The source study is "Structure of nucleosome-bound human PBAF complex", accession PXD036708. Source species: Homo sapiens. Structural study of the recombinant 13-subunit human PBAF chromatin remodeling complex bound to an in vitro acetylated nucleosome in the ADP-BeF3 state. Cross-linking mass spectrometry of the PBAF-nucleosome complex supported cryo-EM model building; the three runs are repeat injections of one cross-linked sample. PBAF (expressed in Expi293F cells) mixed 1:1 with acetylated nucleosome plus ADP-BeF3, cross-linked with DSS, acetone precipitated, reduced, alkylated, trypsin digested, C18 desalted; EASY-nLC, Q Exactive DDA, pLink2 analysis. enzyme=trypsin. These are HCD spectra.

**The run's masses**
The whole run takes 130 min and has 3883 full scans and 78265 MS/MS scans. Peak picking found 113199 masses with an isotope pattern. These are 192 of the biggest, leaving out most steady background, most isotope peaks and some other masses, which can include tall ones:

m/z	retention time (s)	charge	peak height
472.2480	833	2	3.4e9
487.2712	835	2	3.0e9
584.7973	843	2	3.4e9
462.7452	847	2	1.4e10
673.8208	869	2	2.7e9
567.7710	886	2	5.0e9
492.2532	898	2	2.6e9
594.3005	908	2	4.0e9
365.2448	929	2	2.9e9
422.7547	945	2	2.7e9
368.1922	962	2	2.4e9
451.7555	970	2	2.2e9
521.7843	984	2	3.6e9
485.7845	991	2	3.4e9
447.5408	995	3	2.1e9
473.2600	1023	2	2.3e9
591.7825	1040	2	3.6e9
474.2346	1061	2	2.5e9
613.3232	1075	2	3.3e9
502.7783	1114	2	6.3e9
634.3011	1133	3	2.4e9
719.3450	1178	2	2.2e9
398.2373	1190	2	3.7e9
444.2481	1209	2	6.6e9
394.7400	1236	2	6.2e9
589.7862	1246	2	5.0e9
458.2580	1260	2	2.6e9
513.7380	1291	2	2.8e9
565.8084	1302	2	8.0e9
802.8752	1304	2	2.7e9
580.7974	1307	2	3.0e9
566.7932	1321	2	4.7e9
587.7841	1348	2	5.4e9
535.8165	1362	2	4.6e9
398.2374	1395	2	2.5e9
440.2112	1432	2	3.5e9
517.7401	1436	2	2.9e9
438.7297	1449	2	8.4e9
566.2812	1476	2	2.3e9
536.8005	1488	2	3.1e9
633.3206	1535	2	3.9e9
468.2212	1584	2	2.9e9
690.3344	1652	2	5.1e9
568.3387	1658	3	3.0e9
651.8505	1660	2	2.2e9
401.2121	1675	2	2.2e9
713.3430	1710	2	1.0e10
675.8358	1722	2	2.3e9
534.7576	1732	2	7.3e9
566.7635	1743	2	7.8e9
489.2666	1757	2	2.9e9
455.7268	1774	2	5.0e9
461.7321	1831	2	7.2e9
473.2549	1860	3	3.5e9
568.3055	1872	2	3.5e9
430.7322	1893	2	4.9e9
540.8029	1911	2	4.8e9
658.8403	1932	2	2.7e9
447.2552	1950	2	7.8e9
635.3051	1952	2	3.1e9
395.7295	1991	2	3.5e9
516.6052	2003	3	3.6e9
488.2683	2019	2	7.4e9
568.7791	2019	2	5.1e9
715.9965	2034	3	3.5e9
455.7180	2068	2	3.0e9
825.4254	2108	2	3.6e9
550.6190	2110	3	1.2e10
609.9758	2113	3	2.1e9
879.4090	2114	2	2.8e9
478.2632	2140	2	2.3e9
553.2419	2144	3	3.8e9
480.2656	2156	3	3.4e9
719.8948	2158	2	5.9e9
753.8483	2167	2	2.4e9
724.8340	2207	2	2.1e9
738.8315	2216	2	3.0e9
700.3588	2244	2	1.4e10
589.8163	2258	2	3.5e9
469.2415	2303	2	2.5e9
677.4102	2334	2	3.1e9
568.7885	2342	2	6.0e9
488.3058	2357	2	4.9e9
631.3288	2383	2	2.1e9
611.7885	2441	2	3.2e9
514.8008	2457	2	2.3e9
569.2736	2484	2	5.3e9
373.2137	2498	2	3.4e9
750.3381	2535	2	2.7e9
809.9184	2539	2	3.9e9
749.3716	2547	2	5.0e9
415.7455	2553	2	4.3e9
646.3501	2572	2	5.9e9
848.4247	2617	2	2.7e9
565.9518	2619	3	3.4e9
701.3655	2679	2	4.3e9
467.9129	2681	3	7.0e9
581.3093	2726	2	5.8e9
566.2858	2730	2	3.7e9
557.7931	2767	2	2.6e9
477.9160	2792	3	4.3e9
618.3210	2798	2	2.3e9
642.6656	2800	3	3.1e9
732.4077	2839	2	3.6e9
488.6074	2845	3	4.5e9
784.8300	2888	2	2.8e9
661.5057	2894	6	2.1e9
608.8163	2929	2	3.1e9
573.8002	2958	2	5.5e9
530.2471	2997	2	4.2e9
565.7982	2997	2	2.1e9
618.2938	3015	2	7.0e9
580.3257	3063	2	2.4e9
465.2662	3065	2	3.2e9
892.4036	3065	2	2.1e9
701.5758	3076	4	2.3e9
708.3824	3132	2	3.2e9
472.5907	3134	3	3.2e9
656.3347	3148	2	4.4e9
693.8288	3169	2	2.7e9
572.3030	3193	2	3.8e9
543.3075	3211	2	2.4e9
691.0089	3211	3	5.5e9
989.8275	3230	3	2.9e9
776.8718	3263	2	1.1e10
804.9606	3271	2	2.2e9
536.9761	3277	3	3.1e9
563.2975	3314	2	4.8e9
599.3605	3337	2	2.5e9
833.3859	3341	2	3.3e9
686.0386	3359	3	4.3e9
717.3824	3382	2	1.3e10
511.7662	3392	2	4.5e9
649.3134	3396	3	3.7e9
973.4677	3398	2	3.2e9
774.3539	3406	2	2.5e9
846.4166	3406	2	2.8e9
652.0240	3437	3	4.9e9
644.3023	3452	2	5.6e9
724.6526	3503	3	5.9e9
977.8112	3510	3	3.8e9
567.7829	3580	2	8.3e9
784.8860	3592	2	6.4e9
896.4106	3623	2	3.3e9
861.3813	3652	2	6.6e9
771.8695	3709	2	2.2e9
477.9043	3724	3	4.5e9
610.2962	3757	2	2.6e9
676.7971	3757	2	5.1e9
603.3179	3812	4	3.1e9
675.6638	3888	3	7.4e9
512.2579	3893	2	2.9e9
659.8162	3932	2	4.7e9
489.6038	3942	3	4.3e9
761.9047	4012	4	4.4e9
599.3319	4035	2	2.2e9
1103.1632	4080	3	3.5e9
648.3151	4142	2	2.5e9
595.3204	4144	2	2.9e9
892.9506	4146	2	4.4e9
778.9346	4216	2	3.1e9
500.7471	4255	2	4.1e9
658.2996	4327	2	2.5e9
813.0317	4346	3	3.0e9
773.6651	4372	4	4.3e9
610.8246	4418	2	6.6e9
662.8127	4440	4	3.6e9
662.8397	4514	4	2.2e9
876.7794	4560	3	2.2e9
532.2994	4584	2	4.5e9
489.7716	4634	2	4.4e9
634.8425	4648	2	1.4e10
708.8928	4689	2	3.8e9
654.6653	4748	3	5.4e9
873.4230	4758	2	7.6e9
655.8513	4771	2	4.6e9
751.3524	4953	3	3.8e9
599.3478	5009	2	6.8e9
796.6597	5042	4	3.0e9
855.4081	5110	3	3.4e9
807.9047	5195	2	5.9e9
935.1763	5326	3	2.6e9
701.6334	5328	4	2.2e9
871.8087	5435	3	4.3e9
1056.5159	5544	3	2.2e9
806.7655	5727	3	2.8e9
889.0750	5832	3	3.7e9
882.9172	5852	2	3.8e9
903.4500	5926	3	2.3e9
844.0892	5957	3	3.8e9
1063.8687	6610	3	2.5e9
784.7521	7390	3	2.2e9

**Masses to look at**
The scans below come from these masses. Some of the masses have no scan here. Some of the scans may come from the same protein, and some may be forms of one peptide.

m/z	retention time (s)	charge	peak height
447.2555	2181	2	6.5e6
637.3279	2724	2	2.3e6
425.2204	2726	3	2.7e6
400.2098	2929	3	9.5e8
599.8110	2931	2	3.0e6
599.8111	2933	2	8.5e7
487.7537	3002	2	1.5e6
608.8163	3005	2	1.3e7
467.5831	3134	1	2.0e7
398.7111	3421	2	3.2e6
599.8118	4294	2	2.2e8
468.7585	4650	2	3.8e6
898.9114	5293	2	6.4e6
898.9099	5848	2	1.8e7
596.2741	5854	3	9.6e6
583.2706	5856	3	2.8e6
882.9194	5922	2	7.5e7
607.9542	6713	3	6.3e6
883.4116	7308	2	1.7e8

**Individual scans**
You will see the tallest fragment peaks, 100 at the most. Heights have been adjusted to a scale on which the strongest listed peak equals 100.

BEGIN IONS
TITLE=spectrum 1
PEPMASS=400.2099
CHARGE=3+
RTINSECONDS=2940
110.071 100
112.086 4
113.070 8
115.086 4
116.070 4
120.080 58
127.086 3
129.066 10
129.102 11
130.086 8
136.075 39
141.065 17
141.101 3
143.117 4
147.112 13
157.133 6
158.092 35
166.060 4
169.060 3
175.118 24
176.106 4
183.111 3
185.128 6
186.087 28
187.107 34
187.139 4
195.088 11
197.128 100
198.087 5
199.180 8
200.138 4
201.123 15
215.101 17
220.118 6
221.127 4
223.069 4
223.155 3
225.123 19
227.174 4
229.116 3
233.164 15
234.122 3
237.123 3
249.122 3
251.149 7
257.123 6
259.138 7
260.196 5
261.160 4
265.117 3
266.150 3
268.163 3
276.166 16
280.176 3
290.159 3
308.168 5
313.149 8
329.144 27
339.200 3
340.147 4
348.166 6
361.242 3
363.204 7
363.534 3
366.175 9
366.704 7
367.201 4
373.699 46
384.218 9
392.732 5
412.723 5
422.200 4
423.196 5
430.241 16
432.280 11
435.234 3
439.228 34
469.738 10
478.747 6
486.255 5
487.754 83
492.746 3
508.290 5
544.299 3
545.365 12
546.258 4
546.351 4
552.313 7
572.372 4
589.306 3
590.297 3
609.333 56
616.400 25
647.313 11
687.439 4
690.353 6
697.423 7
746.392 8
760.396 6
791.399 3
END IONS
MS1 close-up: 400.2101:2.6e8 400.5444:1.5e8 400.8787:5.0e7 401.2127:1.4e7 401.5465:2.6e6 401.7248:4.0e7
Interpretation: [Glu->pyro-Glu]-ELDLHGLYTR (90%)
Protein: AT-rich interactive domain-containing protein 2 (ARID2, Q68CP9)
Labelled peaks: 110.071 immonium H | 112.086 immonium R-NH3 | 136.075 immonium Y | 158.092 y1-NH3 | 175.118 y1 | 195.088 HG internal | 197.128 a2 | 201.123 LD-CO internal | 220.118 y3(2+) | 223.155 LH-CO internal | 225.123 b2 | 229.116 LD internal | 237.123 YT-CO internal | 251.149 LH internal | 259.138 y2-NH3 | 265.117 YT internal | 276.166 y2 | 308.168 LHG internal | 340.147 b3 | 366.175 DLH internal | 373.699 y6(2+) | 422.200 y3-NH3 | 423.196 DLHG internal | 430.241 y7(2+) | 439.228 y3 | 478.747 y8-H2O(2+) | 487.754 y8(2+) | 544.299 y9(2+) | 552.313 y4 | 590.297 b5 | 609.333 y5 | 647.313 b6 | 746.392 y6 | 760.396 b7

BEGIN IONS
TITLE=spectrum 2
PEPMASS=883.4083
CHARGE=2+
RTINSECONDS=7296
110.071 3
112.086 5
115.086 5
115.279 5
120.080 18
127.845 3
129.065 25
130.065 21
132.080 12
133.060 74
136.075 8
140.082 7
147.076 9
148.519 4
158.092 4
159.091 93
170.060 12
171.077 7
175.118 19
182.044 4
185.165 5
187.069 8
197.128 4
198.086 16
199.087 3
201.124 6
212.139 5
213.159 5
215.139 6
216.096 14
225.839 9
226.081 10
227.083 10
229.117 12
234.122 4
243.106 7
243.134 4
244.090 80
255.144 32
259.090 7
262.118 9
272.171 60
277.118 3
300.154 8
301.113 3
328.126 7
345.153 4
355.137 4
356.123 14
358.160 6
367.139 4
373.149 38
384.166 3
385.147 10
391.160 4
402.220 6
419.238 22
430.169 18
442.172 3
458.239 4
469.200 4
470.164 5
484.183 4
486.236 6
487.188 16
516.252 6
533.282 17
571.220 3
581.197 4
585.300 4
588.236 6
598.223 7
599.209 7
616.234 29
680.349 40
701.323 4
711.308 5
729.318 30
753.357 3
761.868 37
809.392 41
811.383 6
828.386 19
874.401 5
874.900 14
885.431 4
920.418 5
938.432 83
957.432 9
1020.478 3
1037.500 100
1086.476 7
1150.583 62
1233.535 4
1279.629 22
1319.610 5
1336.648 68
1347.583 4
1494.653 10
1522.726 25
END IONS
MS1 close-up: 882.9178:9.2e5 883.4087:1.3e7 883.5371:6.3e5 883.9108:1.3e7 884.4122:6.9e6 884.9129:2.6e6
Interpretation: N[Deamidated]QWGEIVEEFNFPR (90%) / NQ[Deamidated]WGEIVEEFNFPR (10%)
Protein: AT-rich interactive domain-containing protein 2 (ARID2, Q68CP9)
Labelled peaks, assuming the first: 112.086 immonium R-NH3 | 120.080 immonium F | 158.092 y1-NH3 | 159.091 immonium W | 175.118 y1 | 185.165 IV-CO internal | 187.069 GE internal | 201.124 VE-CO internal | 213.159 IV internal | 215.139 EI-CO internal | 216.096 a2 | 226.081 b2-H2O | 229.117 VE internal | 234.122 FN-CO internal | 243.134 EI internal | 244.090 b2 | 255.144 y2-NH3 | 259.090 EE internal | 262.118 FN internal | 272.171 y2 | 277.118 EF internal | 300.154 GEI internal | 355.137 WGE-H2O internal | 358.160 VEE internal | 373.149 WGE internal | 391.160 EFN internal | 419.238 y3 | 430.169 b3 | 470.164 b4-NH3 | 486.236 WGEI internal | 487.188 b4 | 516.252 y4-NH3 | 533.282 y4 | 588.236 a5 | 598.223 b5-H2O | 599.209 b5-NH3 | 616.234 b5 | 680.349 y5 | 701.323 a6 | 711.308 b6-H2O | 729.318 b6 | 753.357 y12-NH3(2+) | 761.868 y12(2+) | 809.392 y6 | 828.386 b7 | 874.401 prec-H2O(2+) | 874.900 prec-NH3(2+) | 920.418 y7-H2O | 938.432 y7 | 957.432 b8 | 1020.478 y8-NH3 | 1037.500 y8 | 1086.476 b9 | 1150.583 y9 | 1233.535 b10 | 1279.629 y10 | 1336.648 y11 | 1347.583 b11 | 1494.653 b12 | 1522.726 y12

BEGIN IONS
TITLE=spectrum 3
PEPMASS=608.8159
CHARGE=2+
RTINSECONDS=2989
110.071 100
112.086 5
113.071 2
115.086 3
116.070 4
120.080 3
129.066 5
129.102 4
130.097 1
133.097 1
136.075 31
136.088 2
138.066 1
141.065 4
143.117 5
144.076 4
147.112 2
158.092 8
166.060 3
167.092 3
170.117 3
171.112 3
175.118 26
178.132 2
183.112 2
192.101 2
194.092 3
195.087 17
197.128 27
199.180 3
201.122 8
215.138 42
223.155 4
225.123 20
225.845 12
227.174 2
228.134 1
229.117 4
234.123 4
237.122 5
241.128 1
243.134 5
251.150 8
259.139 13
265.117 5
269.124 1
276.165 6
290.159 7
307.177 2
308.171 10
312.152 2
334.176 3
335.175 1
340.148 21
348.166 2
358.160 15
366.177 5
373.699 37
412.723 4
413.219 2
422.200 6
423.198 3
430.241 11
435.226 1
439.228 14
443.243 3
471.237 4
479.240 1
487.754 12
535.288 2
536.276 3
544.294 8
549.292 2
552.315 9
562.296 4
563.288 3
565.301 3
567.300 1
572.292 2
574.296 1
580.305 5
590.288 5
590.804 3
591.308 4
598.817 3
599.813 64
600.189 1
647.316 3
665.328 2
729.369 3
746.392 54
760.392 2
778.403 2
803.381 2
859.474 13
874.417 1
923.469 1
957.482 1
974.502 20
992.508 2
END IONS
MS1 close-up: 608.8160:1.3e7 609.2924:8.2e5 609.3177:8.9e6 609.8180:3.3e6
Against scan 1, this peptide measures about 18.01 Da heavier. Recurring here: that scan's y2, y3, y4, y6, y6(2+), y7(2+), y8(2+) and y9(2+). Moved by the same mass: scan 1's b2 to 243.134, b3 to 358.160, b6 to 665.328, b7 to 778.403.
Interpretation: ELDLHGLYTR (99%)
Protein: AT-rich interactive domain-containing protein 2 (ARID2, Q68CP9)
Labelled peaks: 110.071 immonium H | 112.086 immonium R-NH3 | 136.075 immonium Y | 143.117 GL-CO internal | 158.092 y1-NH3 | 167.092 HG-CO internal | 171.112 GL internal | 175.118 y1 | 195.087 HG internal | 201.122 LD-CO internal | 215.138 a2 | 223.155 LH-CO internal | 225.123 b2-H2O | 229.117 LD internal | 237.122 YT-CO internal | 243.134 b2 | 251.150 LH internal | 259.139 y2-NH3 | 265.117 YT internal | 276.165 y2 | 308.171 LHG internal | 334.176 GLY internal | 340.148 b3-H2O | 358.160 b3 | 366.177 DLH internal | 373.699 y6(2+) | 422.200 y3-NH3 | 423.198 DLHG internal | 430.241 y7(2+) | 439.228 y3 | 479.240 y8-NH3(2+) | 487.754 y8(2+) | 535.288 y4-NH3 | 544.294 y9(2+) | 552.315 y4 | 590.288 b5-H2O | 599.813 prec-H2O(2+) | 647.316 b6-H2O | 665.328 b6 | 729.369 y6-NH3 | 746.392 y6 | 760.392 b7-H2O | 778.403 b7 | 859.474 y7 | 957.482 y8-NH3 | 974.502 y8

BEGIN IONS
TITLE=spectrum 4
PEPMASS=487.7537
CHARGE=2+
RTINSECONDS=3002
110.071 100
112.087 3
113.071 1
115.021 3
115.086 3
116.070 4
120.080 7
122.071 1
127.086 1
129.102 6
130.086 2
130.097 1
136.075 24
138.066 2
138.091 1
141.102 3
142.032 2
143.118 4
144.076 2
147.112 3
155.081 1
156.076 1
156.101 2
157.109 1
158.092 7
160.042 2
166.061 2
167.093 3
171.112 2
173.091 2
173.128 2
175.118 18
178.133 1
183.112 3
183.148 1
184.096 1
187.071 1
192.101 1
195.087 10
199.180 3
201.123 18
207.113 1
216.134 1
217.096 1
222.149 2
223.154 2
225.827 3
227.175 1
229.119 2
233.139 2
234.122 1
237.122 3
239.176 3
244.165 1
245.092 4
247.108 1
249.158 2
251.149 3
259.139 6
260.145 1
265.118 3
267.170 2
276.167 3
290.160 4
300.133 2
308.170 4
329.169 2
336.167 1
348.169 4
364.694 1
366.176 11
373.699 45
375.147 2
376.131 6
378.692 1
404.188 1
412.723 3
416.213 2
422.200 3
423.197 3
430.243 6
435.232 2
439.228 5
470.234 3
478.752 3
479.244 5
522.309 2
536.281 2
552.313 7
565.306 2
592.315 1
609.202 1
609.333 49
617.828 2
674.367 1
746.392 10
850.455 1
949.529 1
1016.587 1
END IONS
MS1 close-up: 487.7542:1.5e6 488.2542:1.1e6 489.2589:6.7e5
Relative to scan 3, this peptide measures about 242.12 Da lighter. Shared peaks include scan 3's y1, y2, y3, y4, y6, y6(2+) and y7(2+). Shifted by that mass: scan 3's b6 to 423.197 (b4 here), b7 to 536.281 (b5 here).
Interpretation: DLHGLYTR (99%)
Protein: AT-rich interactive domain-containing protein 2 (ARID2, Q68CP9)
Labelled peaks: 110.071 immonium H | 112.087 immonium R-NH3 | 136.075 immonium Y | 143.118 GL-CO internal | 157.109 y1-H2O | 158.092 y1-NH3 | 167.093 HG-CO internal | 171.112 GL internal | 175.118 y1 | 195.087 HG internal | 201.123 a2 | 223.154 LH-CO internal | 229.119 b2 | 237.122 YT-CO internal | 247.108 YT-H2O internal | 251.149 LH internal | 259.139 y2-NH3 | 265.118 YT internal | 276.167 y2 | 308.170 LHG internal | 348.169 b3-H2O | 364.694 y6-H2O(2+) | 366.176 b3 | 373.699 y6(2+) | 422.200 y3-NH3 | 423.197 b4 | 430.243 y7(2+) | 439.228 y3 | 478.752 prec-H2O(2+) | 479.244 prec-NH3(2+) | 536.281 b5 | 552.313 y4 | 609.333 y5 | 746.392 y6

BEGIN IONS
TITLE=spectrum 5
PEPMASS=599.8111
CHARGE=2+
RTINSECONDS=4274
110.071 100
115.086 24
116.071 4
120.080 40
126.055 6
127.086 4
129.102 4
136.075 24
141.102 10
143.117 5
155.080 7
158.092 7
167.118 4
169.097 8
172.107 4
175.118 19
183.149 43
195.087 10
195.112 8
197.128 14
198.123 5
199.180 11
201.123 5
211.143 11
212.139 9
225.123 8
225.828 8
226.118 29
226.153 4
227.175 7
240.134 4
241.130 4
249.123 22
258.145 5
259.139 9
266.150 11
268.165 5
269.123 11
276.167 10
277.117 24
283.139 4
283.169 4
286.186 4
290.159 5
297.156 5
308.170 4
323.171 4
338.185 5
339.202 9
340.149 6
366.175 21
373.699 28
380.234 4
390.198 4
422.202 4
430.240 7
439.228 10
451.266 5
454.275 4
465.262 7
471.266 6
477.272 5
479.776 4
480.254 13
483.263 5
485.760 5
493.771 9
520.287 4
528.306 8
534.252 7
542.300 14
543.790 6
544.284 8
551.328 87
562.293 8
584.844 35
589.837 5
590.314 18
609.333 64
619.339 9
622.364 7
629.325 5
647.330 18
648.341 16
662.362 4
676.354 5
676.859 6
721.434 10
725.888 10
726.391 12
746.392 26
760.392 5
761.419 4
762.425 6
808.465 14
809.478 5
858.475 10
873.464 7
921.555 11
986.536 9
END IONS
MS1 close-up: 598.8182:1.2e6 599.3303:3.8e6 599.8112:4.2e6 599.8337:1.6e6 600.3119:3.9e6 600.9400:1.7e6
Same neutral mass as scan 1, at another charge, but 22 min later. The peaks in common include that scan's b7, y1, y2, y3, y5, y6, y6(2+) and y7(2+).
Interpretation: [Glu->pyro-Glu]-ELDLHGLYTR (70%)
Protein: AT-rich interactive domain-containing protein 2 (ARID2, Q68CP9), if the peptide is right
Labelled peaks: 110.071 immonium H | 136.075 immonium Y | 158.092 y1-NH3 | 175.118 y1 | 197.128 a2 | 225.123 b2 | 259.139 y2-NH3 | 276.167 y2 | 308.170 LHG internal | 340.149 b3 | 366.175 DLH internal | 373.699 y6(2+) | 422.202 y3-NH3 | 430.240 y7(2+) | 439.228 y3 | 609.333 y5 | 746.392 y6 | 760.392 b7

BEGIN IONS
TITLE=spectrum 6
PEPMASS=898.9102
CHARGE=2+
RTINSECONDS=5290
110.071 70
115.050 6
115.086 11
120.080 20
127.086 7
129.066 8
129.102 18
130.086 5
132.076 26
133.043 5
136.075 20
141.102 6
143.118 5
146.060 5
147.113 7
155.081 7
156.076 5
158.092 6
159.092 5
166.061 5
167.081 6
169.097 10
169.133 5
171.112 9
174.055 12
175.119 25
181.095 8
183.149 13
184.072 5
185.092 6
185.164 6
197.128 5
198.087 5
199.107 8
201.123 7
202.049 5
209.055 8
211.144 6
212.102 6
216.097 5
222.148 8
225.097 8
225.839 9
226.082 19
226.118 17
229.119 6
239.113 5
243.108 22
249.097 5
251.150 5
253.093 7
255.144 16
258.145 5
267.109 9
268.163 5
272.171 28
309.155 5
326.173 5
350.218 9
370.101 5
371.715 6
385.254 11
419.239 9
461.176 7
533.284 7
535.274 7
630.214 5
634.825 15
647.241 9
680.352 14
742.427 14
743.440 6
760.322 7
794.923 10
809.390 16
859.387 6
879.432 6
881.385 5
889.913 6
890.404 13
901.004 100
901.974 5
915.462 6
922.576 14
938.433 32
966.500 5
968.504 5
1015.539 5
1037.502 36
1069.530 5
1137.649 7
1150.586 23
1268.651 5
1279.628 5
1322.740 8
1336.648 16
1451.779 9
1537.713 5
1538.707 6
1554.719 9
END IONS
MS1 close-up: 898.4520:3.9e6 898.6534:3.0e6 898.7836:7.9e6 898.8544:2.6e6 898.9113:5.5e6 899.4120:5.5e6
Against scan 2, the neutral mass is about 31.00 Da heavier. Recurring here: that scan's y4, y5, y6, y7, y8, y9, y10 and y11. Moved by the same mass: scan 2's b3 to 461.176, b5 to 647.241, b6 to 760.322, b7 to 859.387.
Interpretation: NQW[Dioxidation]GEIVEEFNFPR (90%)
Protein: AT-rich interactive domain-containing protein 2 (ARID2, Q68CP9)
Labelled peaks: 120.080 immonium F | 158.092 y1-NH3 | 159.092 immonium W | 175.119 y1 | 225.097 b2-H2O | 226.082 b2-NH3 | 243.108 b2 | 255.144 y2-NH3 | 272.171 y2 | 419.239 y3 | 461.176 b3 | 533.284 y4 | 630.214 b5-NH3 | 647.241 b5 | 680.352 y5 | 760.322 b6 | 809.390 y6 | 859.387 b7 | 889.913 prec-H2O(2+) | 890.404 prec-NH3(2+) | 938.433 y7 | 1037.502 y8 | 1150.586 y9 | 1279.628 y10 | 1336.648 y11 | 1554.719 y12

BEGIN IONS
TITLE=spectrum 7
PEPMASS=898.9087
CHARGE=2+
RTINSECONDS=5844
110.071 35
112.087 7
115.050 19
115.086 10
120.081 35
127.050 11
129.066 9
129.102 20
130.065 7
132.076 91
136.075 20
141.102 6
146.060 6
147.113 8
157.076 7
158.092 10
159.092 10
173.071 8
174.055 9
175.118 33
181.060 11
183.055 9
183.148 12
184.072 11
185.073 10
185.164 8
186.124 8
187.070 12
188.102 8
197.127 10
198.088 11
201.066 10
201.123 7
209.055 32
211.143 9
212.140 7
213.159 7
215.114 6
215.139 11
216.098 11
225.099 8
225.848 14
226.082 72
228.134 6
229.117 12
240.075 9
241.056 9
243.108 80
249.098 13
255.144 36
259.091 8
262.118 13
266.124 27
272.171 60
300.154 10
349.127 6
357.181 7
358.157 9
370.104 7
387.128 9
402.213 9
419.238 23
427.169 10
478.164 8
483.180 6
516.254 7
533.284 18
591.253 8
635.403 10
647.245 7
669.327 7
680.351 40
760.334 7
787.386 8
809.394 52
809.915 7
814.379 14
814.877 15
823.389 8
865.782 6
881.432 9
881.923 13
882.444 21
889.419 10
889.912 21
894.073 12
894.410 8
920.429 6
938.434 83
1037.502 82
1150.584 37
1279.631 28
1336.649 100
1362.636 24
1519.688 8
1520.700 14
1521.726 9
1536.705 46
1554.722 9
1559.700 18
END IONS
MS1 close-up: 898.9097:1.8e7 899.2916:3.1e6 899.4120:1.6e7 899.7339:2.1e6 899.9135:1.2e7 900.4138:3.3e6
Same precursor as scan 6, but 9 min later. Recurring here: that scan's y5, y6, y7, y8, y9, y10, y11 and y12.
Interpretation: NQW[Dioxidation]GEIVEEFNFPR (90%)
Protein: AT-rich interactive domain-containing protein 2 (ARID2, Q68CP9)
Labelled peaks: 112.087 immonium R-NH3 | 120.081 immonium F | 158.092 y1-NH3 | 159.092 immonium W | 175.118 y1 | 185.164 IV-CO internal | 187.070 GE internal | 201.123 VE-CO internal | 213.159 IV internal | 215.114 a2 | 225.099 b2-H2O | 226.082 b2-NH3 | 229.117 VE internal | 243.108 b2 | 255.144 y2-NH3 | 259.091 EE internal | 262.118 FN internal | 272.171 y2 | 300.154 GEI internal | 358.157 VEE internal | 402.213 y3-NH3 | 419.238 y3 | 516.254 y4-NH3 | 533.284 y4 | 647.245 b5 | 680.351 y5 | 809.394 y6 | 889.912 prec-H2O(2+) | 920.429 y7-H2O | 938.434 y7 | 1037.502 y8 | 1150.584 y9 | 1279.631 y10 | 1336.649 y11 | 1536.705 y12-H2O | 1554.722 y12

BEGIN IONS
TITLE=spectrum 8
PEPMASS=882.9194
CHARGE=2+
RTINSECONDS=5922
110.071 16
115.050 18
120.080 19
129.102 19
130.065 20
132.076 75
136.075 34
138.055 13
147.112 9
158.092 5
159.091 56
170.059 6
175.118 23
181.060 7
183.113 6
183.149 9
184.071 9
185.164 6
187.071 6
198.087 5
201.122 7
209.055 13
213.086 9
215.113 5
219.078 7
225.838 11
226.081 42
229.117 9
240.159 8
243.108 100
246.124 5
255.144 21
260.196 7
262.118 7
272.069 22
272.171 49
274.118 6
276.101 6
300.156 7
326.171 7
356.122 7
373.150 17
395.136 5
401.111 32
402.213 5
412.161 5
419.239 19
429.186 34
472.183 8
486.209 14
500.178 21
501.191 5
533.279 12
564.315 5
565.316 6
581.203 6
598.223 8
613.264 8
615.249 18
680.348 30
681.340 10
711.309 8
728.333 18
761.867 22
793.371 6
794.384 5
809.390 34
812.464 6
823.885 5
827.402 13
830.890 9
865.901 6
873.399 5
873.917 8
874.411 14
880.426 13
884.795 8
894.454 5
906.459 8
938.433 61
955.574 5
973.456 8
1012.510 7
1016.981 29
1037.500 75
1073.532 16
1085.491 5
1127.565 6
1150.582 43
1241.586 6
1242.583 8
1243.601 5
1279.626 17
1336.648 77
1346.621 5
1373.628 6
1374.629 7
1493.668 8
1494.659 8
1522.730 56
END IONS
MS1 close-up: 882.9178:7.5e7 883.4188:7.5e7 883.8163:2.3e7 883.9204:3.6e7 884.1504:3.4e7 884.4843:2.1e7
Against scan 2, this peptide measures about 0.98 Da lighter. The peaks in common include that scan's y6, y7, y8, y9, y10, y11, y12 and y12(2+). Shifted by that mass: scan 2's b2 to 243.108, b3 to 429.186, b4 to 486.209, b5 to 615.249, b6 to 728.333.
Interpretation: NQWGEIVEEFNFPR (99%)
Protein: AT-rich interactive domain-containing protein 2 (ARID2, Q68CP9)
Labelled peaks: 120.080 immonium F | 158.092 y1-NH3 | 159.091 immonium W | 175.118 y1 | 187.071 GE internal | 201.122 VE-CO internal | 215.113 a2 | 226.081 b2-NH3 | 229.117 VE internal | 243.108 b2 | 255.144 y2-NH3 | 262.118 FN internal | 272.171 y2 | 300.156 GEI internal | 373.150 WGE internal | 402.213 y3-NH3 | 412.161 b3-NH3 | 419.239 y3 | 429.186 b3 | 486.209 b4 | 533.279 y4 | 598.223 b5-NH3 | 615.249 b5 | 680.348 y5 | 711.309 b6-NH3 | 728.333 b6 | 761.867 y12(2+) | 809.390 y6 | 827.402 b7 | 873.917 prec-H2O(2+) | 874.411 prec-NH3(2+) | 938.433 y7 | 1037.500 y8 | 1085.491 b9 | 1150.582 y9 | 1279.626 y10 | 1336.648 y11 | 1493.668 b12 | 1494.659 b12 isotope | 1522.730 y12

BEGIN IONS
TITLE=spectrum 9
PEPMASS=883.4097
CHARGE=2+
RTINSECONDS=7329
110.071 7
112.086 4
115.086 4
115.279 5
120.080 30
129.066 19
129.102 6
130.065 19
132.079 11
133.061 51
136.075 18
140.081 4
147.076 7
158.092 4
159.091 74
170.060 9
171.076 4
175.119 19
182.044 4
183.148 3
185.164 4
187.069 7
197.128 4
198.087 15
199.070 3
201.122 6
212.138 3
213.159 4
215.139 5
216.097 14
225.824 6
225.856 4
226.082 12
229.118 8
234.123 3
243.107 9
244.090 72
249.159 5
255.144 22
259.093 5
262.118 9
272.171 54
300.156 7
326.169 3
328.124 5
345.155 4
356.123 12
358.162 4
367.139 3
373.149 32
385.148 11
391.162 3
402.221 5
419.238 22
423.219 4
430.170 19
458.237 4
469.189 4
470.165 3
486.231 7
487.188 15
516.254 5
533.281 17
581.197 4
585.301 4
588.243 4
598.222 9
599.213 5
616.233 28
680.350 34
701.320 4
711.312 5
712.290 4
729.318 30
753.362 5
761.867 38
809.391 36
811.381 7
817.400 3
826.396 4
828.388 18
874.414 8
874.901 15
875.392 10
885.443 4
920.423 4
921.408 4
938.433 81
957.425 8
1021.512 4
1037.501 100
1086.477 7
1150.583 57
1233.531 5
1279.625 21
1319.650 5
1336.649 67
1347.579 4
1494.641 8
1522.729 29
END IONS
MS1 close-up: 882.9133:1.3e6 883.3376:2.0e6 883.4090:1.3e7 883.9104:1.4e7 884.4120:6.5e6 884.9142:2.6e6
Same precursor as scan 2. Recurring here: that scan's y6, y7, y8, y9, y10, y11, y12 and y12(2+).
Interpretation: N[Deamidated]QWGEIVEEFNFPR (80%) / NQ[Deamidated]WGEIVEEFNFPR (15%)
Protein: AT-rich interactive domain-containing protein 2 (ARID2, Q68CP9)
Labelled peaks, assuming the first: 112.086 immonium R-NH3 | 120.080 immonium F | 158.092 y1-NH3 | 159.091 immonium W | 175.119 y1 | 185.164 IV-CO internal | 187.069 GE internal | 201.122 VE-CO internal | 213.159 IV internal | 216.097 a2 | 226.082 b2-H2O | 229.118 VE internal | 234.123 FN-CO internal | 244.090 b2 | 255.144 y2-NH3 | 259.093 EE internal | 262.118 FN internal | 272.171 y2 | 300.156 GEI internal | 358.162 VEE internal | 373.149 WGE internal | 391.162 EFN internal | 419.238 y3 | 430.170 b3 | 470.165 b4-NH3 | 486.231 WGEI internal | 487.188 b4 | 516.254 y4-NH3 | 533.281 y4 | 588.243 a5 | 598.222 b5-H2O | 599.213 b5-NH3 | 616.233 b5 | 680.350 y5 | 701.320 a6 | 711.312 b6-H2O | 712.290 b6-NH3 | 729.318 b6 | 761.867 y12(2+) | 809.391 y6 | 828.388 b7 | 874.901 prec-NH3(2+) | 920.423 y7-H2O | 921.408 y7-NH3 | 938.433 y7 | 957.425 b8 | 1037.501 y8 | 1086.477 b9 | 1150.583 y9 | 1233.531 b10 | 1279.625 y10 | 1336.649 y11 | 1347.579 b11 | 1494.641 b12 | 1522.729 y12

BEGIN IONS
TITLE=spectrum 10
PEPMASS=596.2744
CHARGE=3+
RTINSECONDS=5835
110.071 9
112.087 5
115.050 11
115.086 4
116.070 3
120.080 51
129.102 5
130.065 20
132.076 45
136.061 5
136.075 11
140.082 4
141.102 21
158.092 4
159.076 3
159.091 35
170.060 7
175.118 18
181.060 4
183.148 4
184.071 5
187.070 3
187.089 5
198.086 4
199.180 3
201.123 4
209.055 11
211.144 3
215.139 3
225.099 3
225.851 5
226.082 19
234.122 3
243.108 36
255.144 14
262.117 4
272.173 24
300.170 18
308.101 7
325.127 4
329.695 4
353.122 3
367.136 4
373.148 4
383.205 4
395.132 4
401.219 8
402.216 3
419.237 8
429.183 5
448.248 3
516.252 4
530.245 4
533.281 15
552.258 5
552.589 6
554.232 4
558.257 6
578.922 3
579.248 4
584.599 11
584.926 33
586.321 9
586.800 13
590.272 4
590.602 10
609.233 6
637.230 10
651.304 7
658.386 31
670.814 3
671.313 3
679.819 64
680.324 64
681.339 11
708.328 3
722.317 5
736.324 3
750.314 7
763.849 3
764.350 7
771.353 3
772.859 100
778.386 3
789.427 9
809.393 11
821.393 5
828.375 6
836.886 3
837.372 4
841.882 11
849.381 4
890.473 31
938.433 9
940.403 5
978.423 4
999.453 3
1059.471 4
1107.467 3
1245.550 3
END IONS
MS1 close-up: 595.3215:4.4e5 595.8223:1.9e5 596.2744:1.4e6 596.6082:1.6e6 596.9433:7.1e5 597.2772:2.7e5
Relative to scan 8, this peptide measures about 21.98 Da heavier. Recurring here: that scan's b2, b3, y1, y2, y3, y4, y6 and y7. Moved by the same mass, divided by the ion's charge: that scan's b5 to 637.230, b6 to 750.314, b7 to 849.381, b9 to 1107.467, y12(2+) to 772.859.
Interpretation: NQWGEIVEEFNFPR + a sodium ion in place of a proton (+21.982 Da) (site open) (90%)
Protein: AT-rich interactive domain-containing protein 2 (ARID2, Q68CP9)
Labelled peaks: 112.087 immonium R-NH3 | 120.080 immonium F | 158.092 y1-NH3 | 159.091 immonium W | 175.118 y1 | 225.099 b2-H2O | 226.082 b2-NH3 | 234.122 FN-CO internal | 243.108 b2 | 255.144 y2-NH3 | 262.117 FN internal | 272.173 y2 | 395.132 WGE[Cation:Na] internal | 402.216 y3-NH3 | 419.237 y3 | 429.183 b3 | 516.252 y4-NH3 | 533.281 y4 | 558.257 y13(3+) | 590.272 prec-H2O(3+) | 590.602 prec-NH3(3+) | 609.233 a5 | 637.230 b5 | 651.304 y10(2+) | 670.814 y11-H2O(2+) | 671.313 y11-H2O(2+) isotope | 679.819 y11(2+) | 680.324 y11(2+) isotope | 722.317 a6 | 750.314 b6 | 763.849 y12-H2O(2+) | 764.350 y12-NH3(2+) | 772.859 y12(2+) | 809.393 y6 | 821.393 a7 | 828.375 y13-NH3(2+) | 836.886 y13(2+) | 849.381 b7 | 938.433 y7 | 978.423 b8 | 1107.467 b9

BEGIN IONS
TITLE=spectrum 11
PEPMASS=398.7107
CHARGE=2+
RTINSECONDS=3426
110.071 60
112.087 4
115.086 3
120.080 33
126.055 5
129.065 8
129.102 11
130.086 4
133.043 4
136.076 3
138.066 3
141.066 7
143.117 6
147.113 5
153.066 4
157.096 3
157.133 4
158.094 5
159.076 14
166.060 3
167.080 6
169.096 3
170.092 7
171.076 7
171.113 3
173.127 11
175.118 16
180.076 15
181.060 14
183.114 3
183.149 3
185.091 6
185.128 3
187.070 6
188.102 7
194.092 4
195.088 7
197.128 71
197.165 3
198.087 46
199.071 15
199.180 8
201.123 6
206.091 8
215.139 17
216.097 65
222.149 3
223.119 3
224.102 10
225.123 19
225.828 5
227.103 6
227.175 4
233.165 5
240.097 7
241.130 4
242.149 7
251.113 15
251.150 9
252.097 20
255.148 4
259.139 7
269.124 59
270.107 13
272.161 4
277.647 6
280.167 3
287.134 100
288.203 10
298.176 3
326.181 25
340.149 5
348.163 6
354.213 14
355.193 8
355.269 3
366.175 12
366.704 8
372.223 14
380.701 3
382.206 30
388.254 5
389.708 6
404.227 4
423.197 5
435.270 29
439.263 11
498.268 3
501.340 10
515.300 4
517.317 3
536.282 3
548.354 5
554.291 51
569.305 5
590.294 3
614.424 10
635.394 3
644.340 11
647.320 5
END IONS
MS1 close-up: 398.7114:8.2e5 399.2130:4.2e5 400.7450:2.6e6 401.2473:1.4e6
Relative to scan 3, this peptide measures about 420.21 Da lighter. Moved by the same mass, divided by the ion's charge: scan 3's y6 to 326.181 (y3 here), y7 to 439.263 (y4 here), y8 to 554.291 (y5 here), y8(2+) to 277.647 (y5(2+) here).
Interpretation: ELDLHGL (50%)
Protein: AT-rich interactive domain-containing protein 2 (ARID2, Q68CP9) (or a close relative), if the peptide is right
Labelled peaks: 110.071 immonium H | 171.113 y2-H2O | 215.139 a2 | 225.123 b2-H2O | 277.647 y5(2+) | 326.181 y3 | 340.149 b3-H2O | 389.708 prec-H2O(2+) | 439.263 y4 | 536.282 y5-H2O | 554.291 y5 | 590.294 b5-H2O | 647.320 b6-H2O

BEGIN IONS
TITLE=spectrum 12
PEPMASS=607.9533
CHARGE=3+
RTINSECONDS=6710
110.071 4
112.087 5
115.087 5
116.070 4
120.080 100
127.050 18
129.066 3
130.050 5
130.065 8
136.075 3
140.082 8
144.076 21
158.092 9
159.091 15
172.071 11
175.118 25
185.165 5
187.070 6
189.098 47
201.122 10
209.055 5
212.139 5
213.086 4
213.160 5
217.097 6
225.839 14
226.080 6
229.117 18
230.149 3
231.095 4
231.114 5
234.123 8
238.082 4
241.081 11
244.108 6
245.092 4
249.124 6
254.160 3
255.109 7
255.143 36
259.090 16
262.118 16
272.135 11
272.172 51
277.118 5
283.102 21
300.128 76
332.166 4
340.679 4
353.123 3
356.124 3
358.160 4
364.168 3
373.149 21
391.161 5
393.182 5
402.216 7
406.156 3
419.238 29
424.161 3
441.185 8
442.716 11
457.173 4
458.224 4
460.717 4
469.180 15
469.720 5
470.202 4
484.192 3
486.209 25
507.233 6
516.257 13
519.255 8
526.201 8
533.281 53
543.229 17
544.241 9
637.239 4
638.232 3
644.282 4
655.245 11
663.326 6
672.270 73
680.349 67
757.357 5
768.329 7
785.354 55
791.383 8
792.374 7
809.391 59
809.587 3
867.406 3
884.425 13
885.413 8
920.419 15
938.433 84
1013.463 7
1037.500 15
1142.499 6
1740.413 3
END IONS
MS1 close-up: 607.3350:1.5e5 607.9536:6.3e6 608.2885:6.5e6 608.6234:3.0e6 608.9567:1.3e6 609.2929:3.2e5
Relative to scan 8, the neutral mass is about 57.01 Da heavier. The peaks in common include that scan's y1, y2, y3, y4, y5, y6, y7 and y8. Shifted by that mass: that scan's b2 to 300.128, b3 to 486.209, b4 to 543.229, b5 to 672.270, b6 to 785.354.
Interpretation: [Carbamidomethyl]-NQWGEIVEEFNFPR (65%)
Protein: AT-rich interactive domain-containing protein 2 (ARID2, Q68CP9), if the peptide is right
Labelled peaks: 112.087 immonium R-NH3 | 120.080 immonium F | 144.076 a1 | 158.092 y1-NH3 | 159.091 immonium W | 172.071 b1 | 175.118 y1 | 185.165 IV-CO internal | 187.070 GE internal | 201.122 VE-CO internal | 213.160 IV internal | 229.117 VE internal | 231.095 EE-CO internal | 234.123 FN-CO internal | 241.081 EE-H2O internal | 244.108 WG internal | 249.124 EF-CO internal | 254.160 y2-H2O | 255.143 y2-NH3 | 259.090 EE internal | 262.118 FN internal | 272.135 a2 | 272.172 y2 | 277.118 EF internal | 283.102 b2-NH3 | 300.128 b2 | 332.166 y5-NH3(2+) | 340.679 y5(2+) | 358.160 VEE internal | 373.149 WGE internal | 391.161 EFN internal | 402.216 y3-NH3 | 406.156 EEF internal | 419.238 y3 | 460.717 y7-H2O(2+) | 469.180 b3-NH3 | 469.720 y7(2+) | 486.209 b3 | 516.257 y4-NH3 | 519.255 y8(2+) | 526.201 b4-NH3 | 533.281 y4 | 543.229 b4 | 655.245 b5-NH3 | 663.326 y5-NH3 | 672.270 b5 | 680.349 y5 | 757.357 a6 | 768.329 b6-NH3 | 785.354 b6 | 791.383 y6-H2O | 809.391 y6 | 884.425 b7 | 920.419 y7-H2O | 938.433 y7 | 1013.463 b8 | 1037.500 y8 | 1142.499 b9

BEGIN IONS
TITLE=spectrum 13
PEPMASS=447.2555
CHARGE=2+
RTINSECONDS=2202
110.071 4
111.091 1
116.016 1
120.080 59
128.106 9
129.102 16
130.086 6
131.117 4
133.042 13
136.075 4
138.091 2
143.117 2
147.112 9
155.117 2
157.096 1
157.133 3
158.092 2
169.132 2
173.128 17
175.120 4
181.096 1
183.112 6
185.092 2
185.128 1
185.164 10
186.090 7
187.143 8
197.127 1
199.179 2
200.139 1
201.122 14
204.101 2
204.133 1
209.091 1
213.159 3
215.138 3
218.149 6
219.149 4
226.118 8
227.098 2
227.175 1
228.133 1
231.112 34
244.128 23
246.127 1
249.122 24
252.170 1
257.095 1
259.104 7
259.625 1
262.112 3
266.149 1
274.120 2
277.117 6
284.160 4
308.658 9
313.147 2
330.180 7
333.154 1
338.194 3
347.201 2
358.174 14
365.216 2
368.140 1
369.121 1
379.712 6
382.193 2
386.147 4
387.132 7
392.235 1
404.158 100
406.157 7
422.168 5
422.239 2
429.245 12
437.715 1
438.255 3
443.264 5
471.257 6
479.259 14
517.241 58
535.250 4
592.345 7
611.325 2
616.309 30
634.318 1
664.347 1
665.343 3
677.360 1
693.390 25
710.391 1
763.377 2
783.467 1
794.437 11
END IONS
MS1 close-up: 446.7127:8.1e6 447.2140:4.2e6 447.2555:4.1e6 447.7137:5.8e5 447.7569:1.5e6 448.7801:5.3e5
Interpretation: VTTLGGFAK (99%)
Protein: AT-rich interactive domain-containing protein 2 (ARID2, Q68CP9)
Labelled peaks: 120.080 immonium F | 129.102 y1-H2O | 130.086 y1-NH3 | 147.112 y1 | 173.128 a2 | 183.112 b2-H2O | 200.139 y2-H2O | 201.122 b2 | 218.149 y2 | 228.133 LGG internal | 284.160 b3-H2O | 333.154 GGFA internal | 338.194 y7-H2O(2+) | 347.201 y7(2+) | 365.216 y3 | 422.239 y4 | 438.255 prec-H2O(2+) | 479.259 y5 | 592.345 y6 | 693.390 y7 | 794.437 y8

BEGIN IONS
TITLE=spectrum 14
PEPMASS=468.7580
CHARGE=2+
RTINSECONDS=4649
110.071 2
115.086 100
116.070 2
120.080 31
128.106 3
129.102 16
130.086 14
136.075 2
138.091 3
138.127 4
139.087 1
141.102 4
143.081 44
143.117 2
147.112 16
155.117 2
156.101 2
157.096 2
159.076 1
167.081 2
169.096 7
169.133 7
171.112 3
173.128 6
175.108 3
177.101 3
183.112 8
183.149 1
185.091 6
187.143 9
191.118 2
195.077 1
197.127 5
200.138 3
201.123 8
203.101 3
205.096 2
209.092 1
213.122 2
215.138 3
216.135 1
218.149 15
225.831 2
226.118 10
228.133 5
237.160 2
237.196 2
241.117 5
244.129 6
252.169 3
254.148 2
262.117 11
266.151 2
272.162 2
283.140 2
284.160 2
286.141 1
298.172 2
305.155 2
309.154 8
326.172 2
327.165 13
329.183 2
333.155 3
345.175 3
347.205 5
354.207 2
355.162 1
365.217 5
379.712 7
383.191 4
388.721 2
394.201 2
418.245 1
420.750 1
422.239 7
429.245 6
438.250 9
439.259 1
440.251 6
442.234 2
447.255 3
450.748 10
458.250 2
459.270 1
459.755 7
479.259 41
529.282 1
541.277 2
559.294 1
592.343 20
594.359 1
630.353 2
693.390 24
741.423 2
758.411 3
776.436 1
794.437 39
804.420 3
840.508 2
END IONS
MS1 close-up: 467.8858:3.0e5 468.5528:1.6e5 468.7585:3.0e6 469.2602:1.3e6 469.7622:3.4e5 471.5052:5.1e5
Compared with scan 13, this peptide measures about 43.00 Da heavier. Shared peaks include that scan's y1, y2, y3, y4, y5, y6, y7 and y8. Shifted by that mass: that scan's b2 to 244.129.
Interpretation: [Carbamyl]-VTTLGGFAK (85%)
Protein: AT-rich interactive domain-containing protein 2 (ARID2, Q68CP9)
Labelled peaks: 115.086 a1 | 120.080 immonium F | 129.102 y1-H2O | 130.086 y1-NH3 | 143.081 b1 | 143.117 LG-CO internal | 147.112 y1 | 171.112 LG internal | 175.108 TT-CO internal | 177.101 GF-CO internal | 185.091 TT-H2O internal | 187.143 TL-CO internal | 197.127 TL-H2O internal | 200.138 y2-H2O | 201.123 y2-NH3 | 203.101 TT internal | 205.096 GF internal | 215.138 TL internal | 216.135 a2 | 218.149 y2 | 226.118 b2-H2O | 228.133 LGG internal | 244.129 b2 | 262.117 GGF internal | 327.165 b3-H2O | 329.183 TLGG internal | 333.155 GGFA internal | 345.175 b3 | 347.205 y3-H2O | 365.217 y3 | 388.721 y8-H2O(2+) | 422.239 y4 | 440.251 b4-H2O | 459.755 prec-H2O(2+) | 479.259 y5 | 592.343 y6 | 693.390 y7 | 794.437 y8

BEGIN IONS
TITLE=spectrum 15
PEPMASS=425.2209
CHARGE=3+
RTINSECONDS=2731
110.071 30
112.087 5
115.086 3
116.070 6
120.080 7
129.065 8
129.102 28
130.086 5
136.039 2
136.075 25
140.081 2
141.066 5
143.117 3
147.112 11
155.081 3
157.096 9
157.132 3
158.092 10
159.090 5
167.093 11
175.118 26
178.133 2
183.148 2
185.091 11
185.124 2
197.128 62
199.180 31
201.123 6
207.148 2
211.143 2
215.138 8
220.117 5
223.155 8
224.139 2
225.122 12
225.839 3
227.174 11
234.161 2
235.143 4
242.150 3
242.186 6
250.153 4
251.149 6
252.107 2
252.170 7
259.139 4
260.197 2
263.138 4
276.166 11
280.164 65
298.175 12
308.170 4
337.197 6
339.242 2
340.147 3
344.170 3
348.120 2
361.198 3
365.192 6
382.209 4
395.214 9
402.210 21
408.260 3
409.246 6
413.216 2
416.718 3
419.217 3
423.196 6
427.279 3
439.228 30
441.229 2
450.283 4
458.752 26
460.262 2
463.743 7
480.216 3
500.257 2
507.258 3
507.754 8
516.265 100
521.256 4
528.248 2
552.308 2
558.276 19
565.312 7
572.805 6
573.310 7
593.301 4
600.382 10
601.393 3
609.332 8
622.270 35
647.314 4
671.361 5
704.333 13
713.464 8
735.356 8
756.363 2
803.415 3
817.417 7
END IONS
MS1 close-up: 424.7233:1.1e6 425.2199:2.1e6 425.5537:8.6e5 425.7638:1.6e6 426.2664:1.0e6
Relative to scan 3, the neutral mass is about 57.02 Da heavier. The peaks in common include scan 3's y1, y2, y3 and y4. Moved by the same mass, divided by the ion's charge: scan 3's y6 to 803.415, y6(2+) to 402.210, y7(2+) to 458.752, y8(2+) to 516.265, y9(2+) to 572.805.
Interpretation: ELDLH[Carbamidomethyl]GLYTR (90%)
Protein: AT-rich interactive domain-containing protein 2 (ARID2, Q68CP9)
Labelled peaks: 110.071 immonium H | 112.087 immonium R-NH3 | 136.075 immonium Y | 158.092 y1-NH3 | 175.118 y1 | 215.138 a2 | 220.117 y3(2+) | 225.122 b2-H2O | 259.139 y2-NH3 | 276.166 y2 | 340.147 b3-H2O | 365.192 LH[Carbamidomethyl]G internal | 382.209 y9(3+) | 402.210 y6(2+) | 419.217 prec-H2O(3+) | 423.196 DLH[Carbamidomethyl] internal | 439.228 y3 | 458.752 y7(2+) | 480.216 DLH[Carbamidomethyl]G internal | 507.258 y8-H2O(2+) | 507.754 y8-NH3(2+) | 516.265 y8(2+) | 552.308 y4 | 572.805 y9(2+) | 573.310 y9(2+) isotope | 609.332 y5 | 647.314 b5-H2O | 704.333 b6-H2O | 803.415 y6 | 817.417 b7-H2O

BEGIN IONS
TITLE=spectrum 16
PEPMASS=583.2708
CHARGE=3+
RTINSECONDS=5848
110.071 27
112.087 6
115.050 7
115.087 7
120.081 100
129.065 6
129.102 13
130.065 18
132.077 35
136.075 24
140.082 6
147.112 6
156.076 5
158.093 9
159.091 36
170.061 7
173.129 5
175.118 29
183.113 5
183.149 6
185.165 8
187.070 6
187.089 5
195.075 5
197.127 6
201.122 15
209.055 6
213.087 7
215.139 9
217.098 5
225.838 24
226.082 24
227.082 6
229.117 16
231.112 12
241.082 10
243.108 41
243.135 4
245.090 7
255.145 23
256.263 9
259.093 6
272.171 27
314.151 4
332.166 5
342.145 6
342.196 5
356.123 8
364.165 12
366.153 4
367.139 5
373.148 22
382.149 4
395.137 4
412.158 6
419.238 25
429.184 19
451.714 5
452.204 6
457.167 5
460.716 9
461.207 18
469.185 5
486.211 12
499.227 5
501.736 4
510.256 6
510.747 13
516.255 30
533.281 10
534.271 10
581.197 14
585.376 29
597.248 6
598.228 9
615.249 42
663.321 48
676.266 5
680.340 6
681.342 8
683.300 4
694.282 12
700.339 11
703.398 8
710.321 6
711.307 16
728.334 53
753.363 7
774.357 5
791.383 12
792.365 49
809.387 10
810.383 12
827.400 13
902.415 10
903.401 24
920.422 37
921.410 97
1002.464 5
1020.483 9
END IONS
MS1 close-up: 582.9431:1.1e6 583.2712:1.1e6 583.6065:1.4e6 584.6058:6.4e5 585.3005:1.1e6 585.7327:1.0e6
Interpretation: unidentified

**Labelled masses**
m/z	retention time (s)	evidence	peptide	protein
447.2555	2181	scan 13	VTTLGGFAK	ARID2
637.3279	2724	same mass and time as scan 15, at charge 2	ELDLH[Carbamidomethyl]GLYTR	ARID2
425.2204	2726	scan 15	ELDLH[Carbamidomethyl]GLYTR	ARID2
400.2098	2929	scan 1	[Glu->pyro-Glu]-ELDLHGLYTR	ARID2
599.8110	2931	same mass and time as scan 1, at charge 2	[Glu->pyro-Glu]-ELDLHGLYTR	ARID2
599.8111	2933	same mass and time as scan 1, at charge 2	[Glu->pyro-Glu]-ELDLHGLYTR	ARID2
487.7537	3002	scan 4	DLHGLYTR	ARID2
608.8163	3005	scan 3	ELDLHGLYTR	ARID2
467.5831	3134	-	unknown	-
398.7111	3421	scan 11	ELDLHGL (uncertain)	ARID2 (or a close relative), if the peptide is right
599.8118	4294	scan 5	[Glu->pyro-Glu]-ELDLHGLYTR (uncertain)	ARID2, if the peptide is right
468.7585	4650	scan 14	[Carbamyl]-VTTLGGFAK	ARID2
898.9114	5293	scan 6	NQW[Dioxidation]GEIVEEFNFPR	ARID2
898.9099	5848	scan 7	NQW[Dioxidation]GEIVEEFNFPR	ARID2
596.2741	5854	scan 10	NQWGEIVEEFNFPR and a sodium ion in place of a proton (+21.982 Da), position not fixed by the fragments	ARID2
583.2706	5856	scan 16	unknown	-
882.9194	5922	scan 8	NQWGEIVEEFNFPR	ARID2
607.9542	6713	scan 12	[Carbamidomethyl]-NQWGEIVEEFNFPR (uncertain)	ARID2, if the peptide is right
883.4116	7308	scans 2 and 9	N[Deamidated]QWGEIVEEFNFPR (site uncertain)	ARID2

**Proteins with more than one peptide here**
- Scans 1, 2, 3, 4, 6, 7, 8, 9, 10, 13, 14 and 15: 4 peptides of AT-rich interactive domain-containing protein 2 (ARID2, Q68CP9). These scans cover residues 44-62 and 67-80 of its 1835 residues. Scans 5, 11 and 12 may belong here too.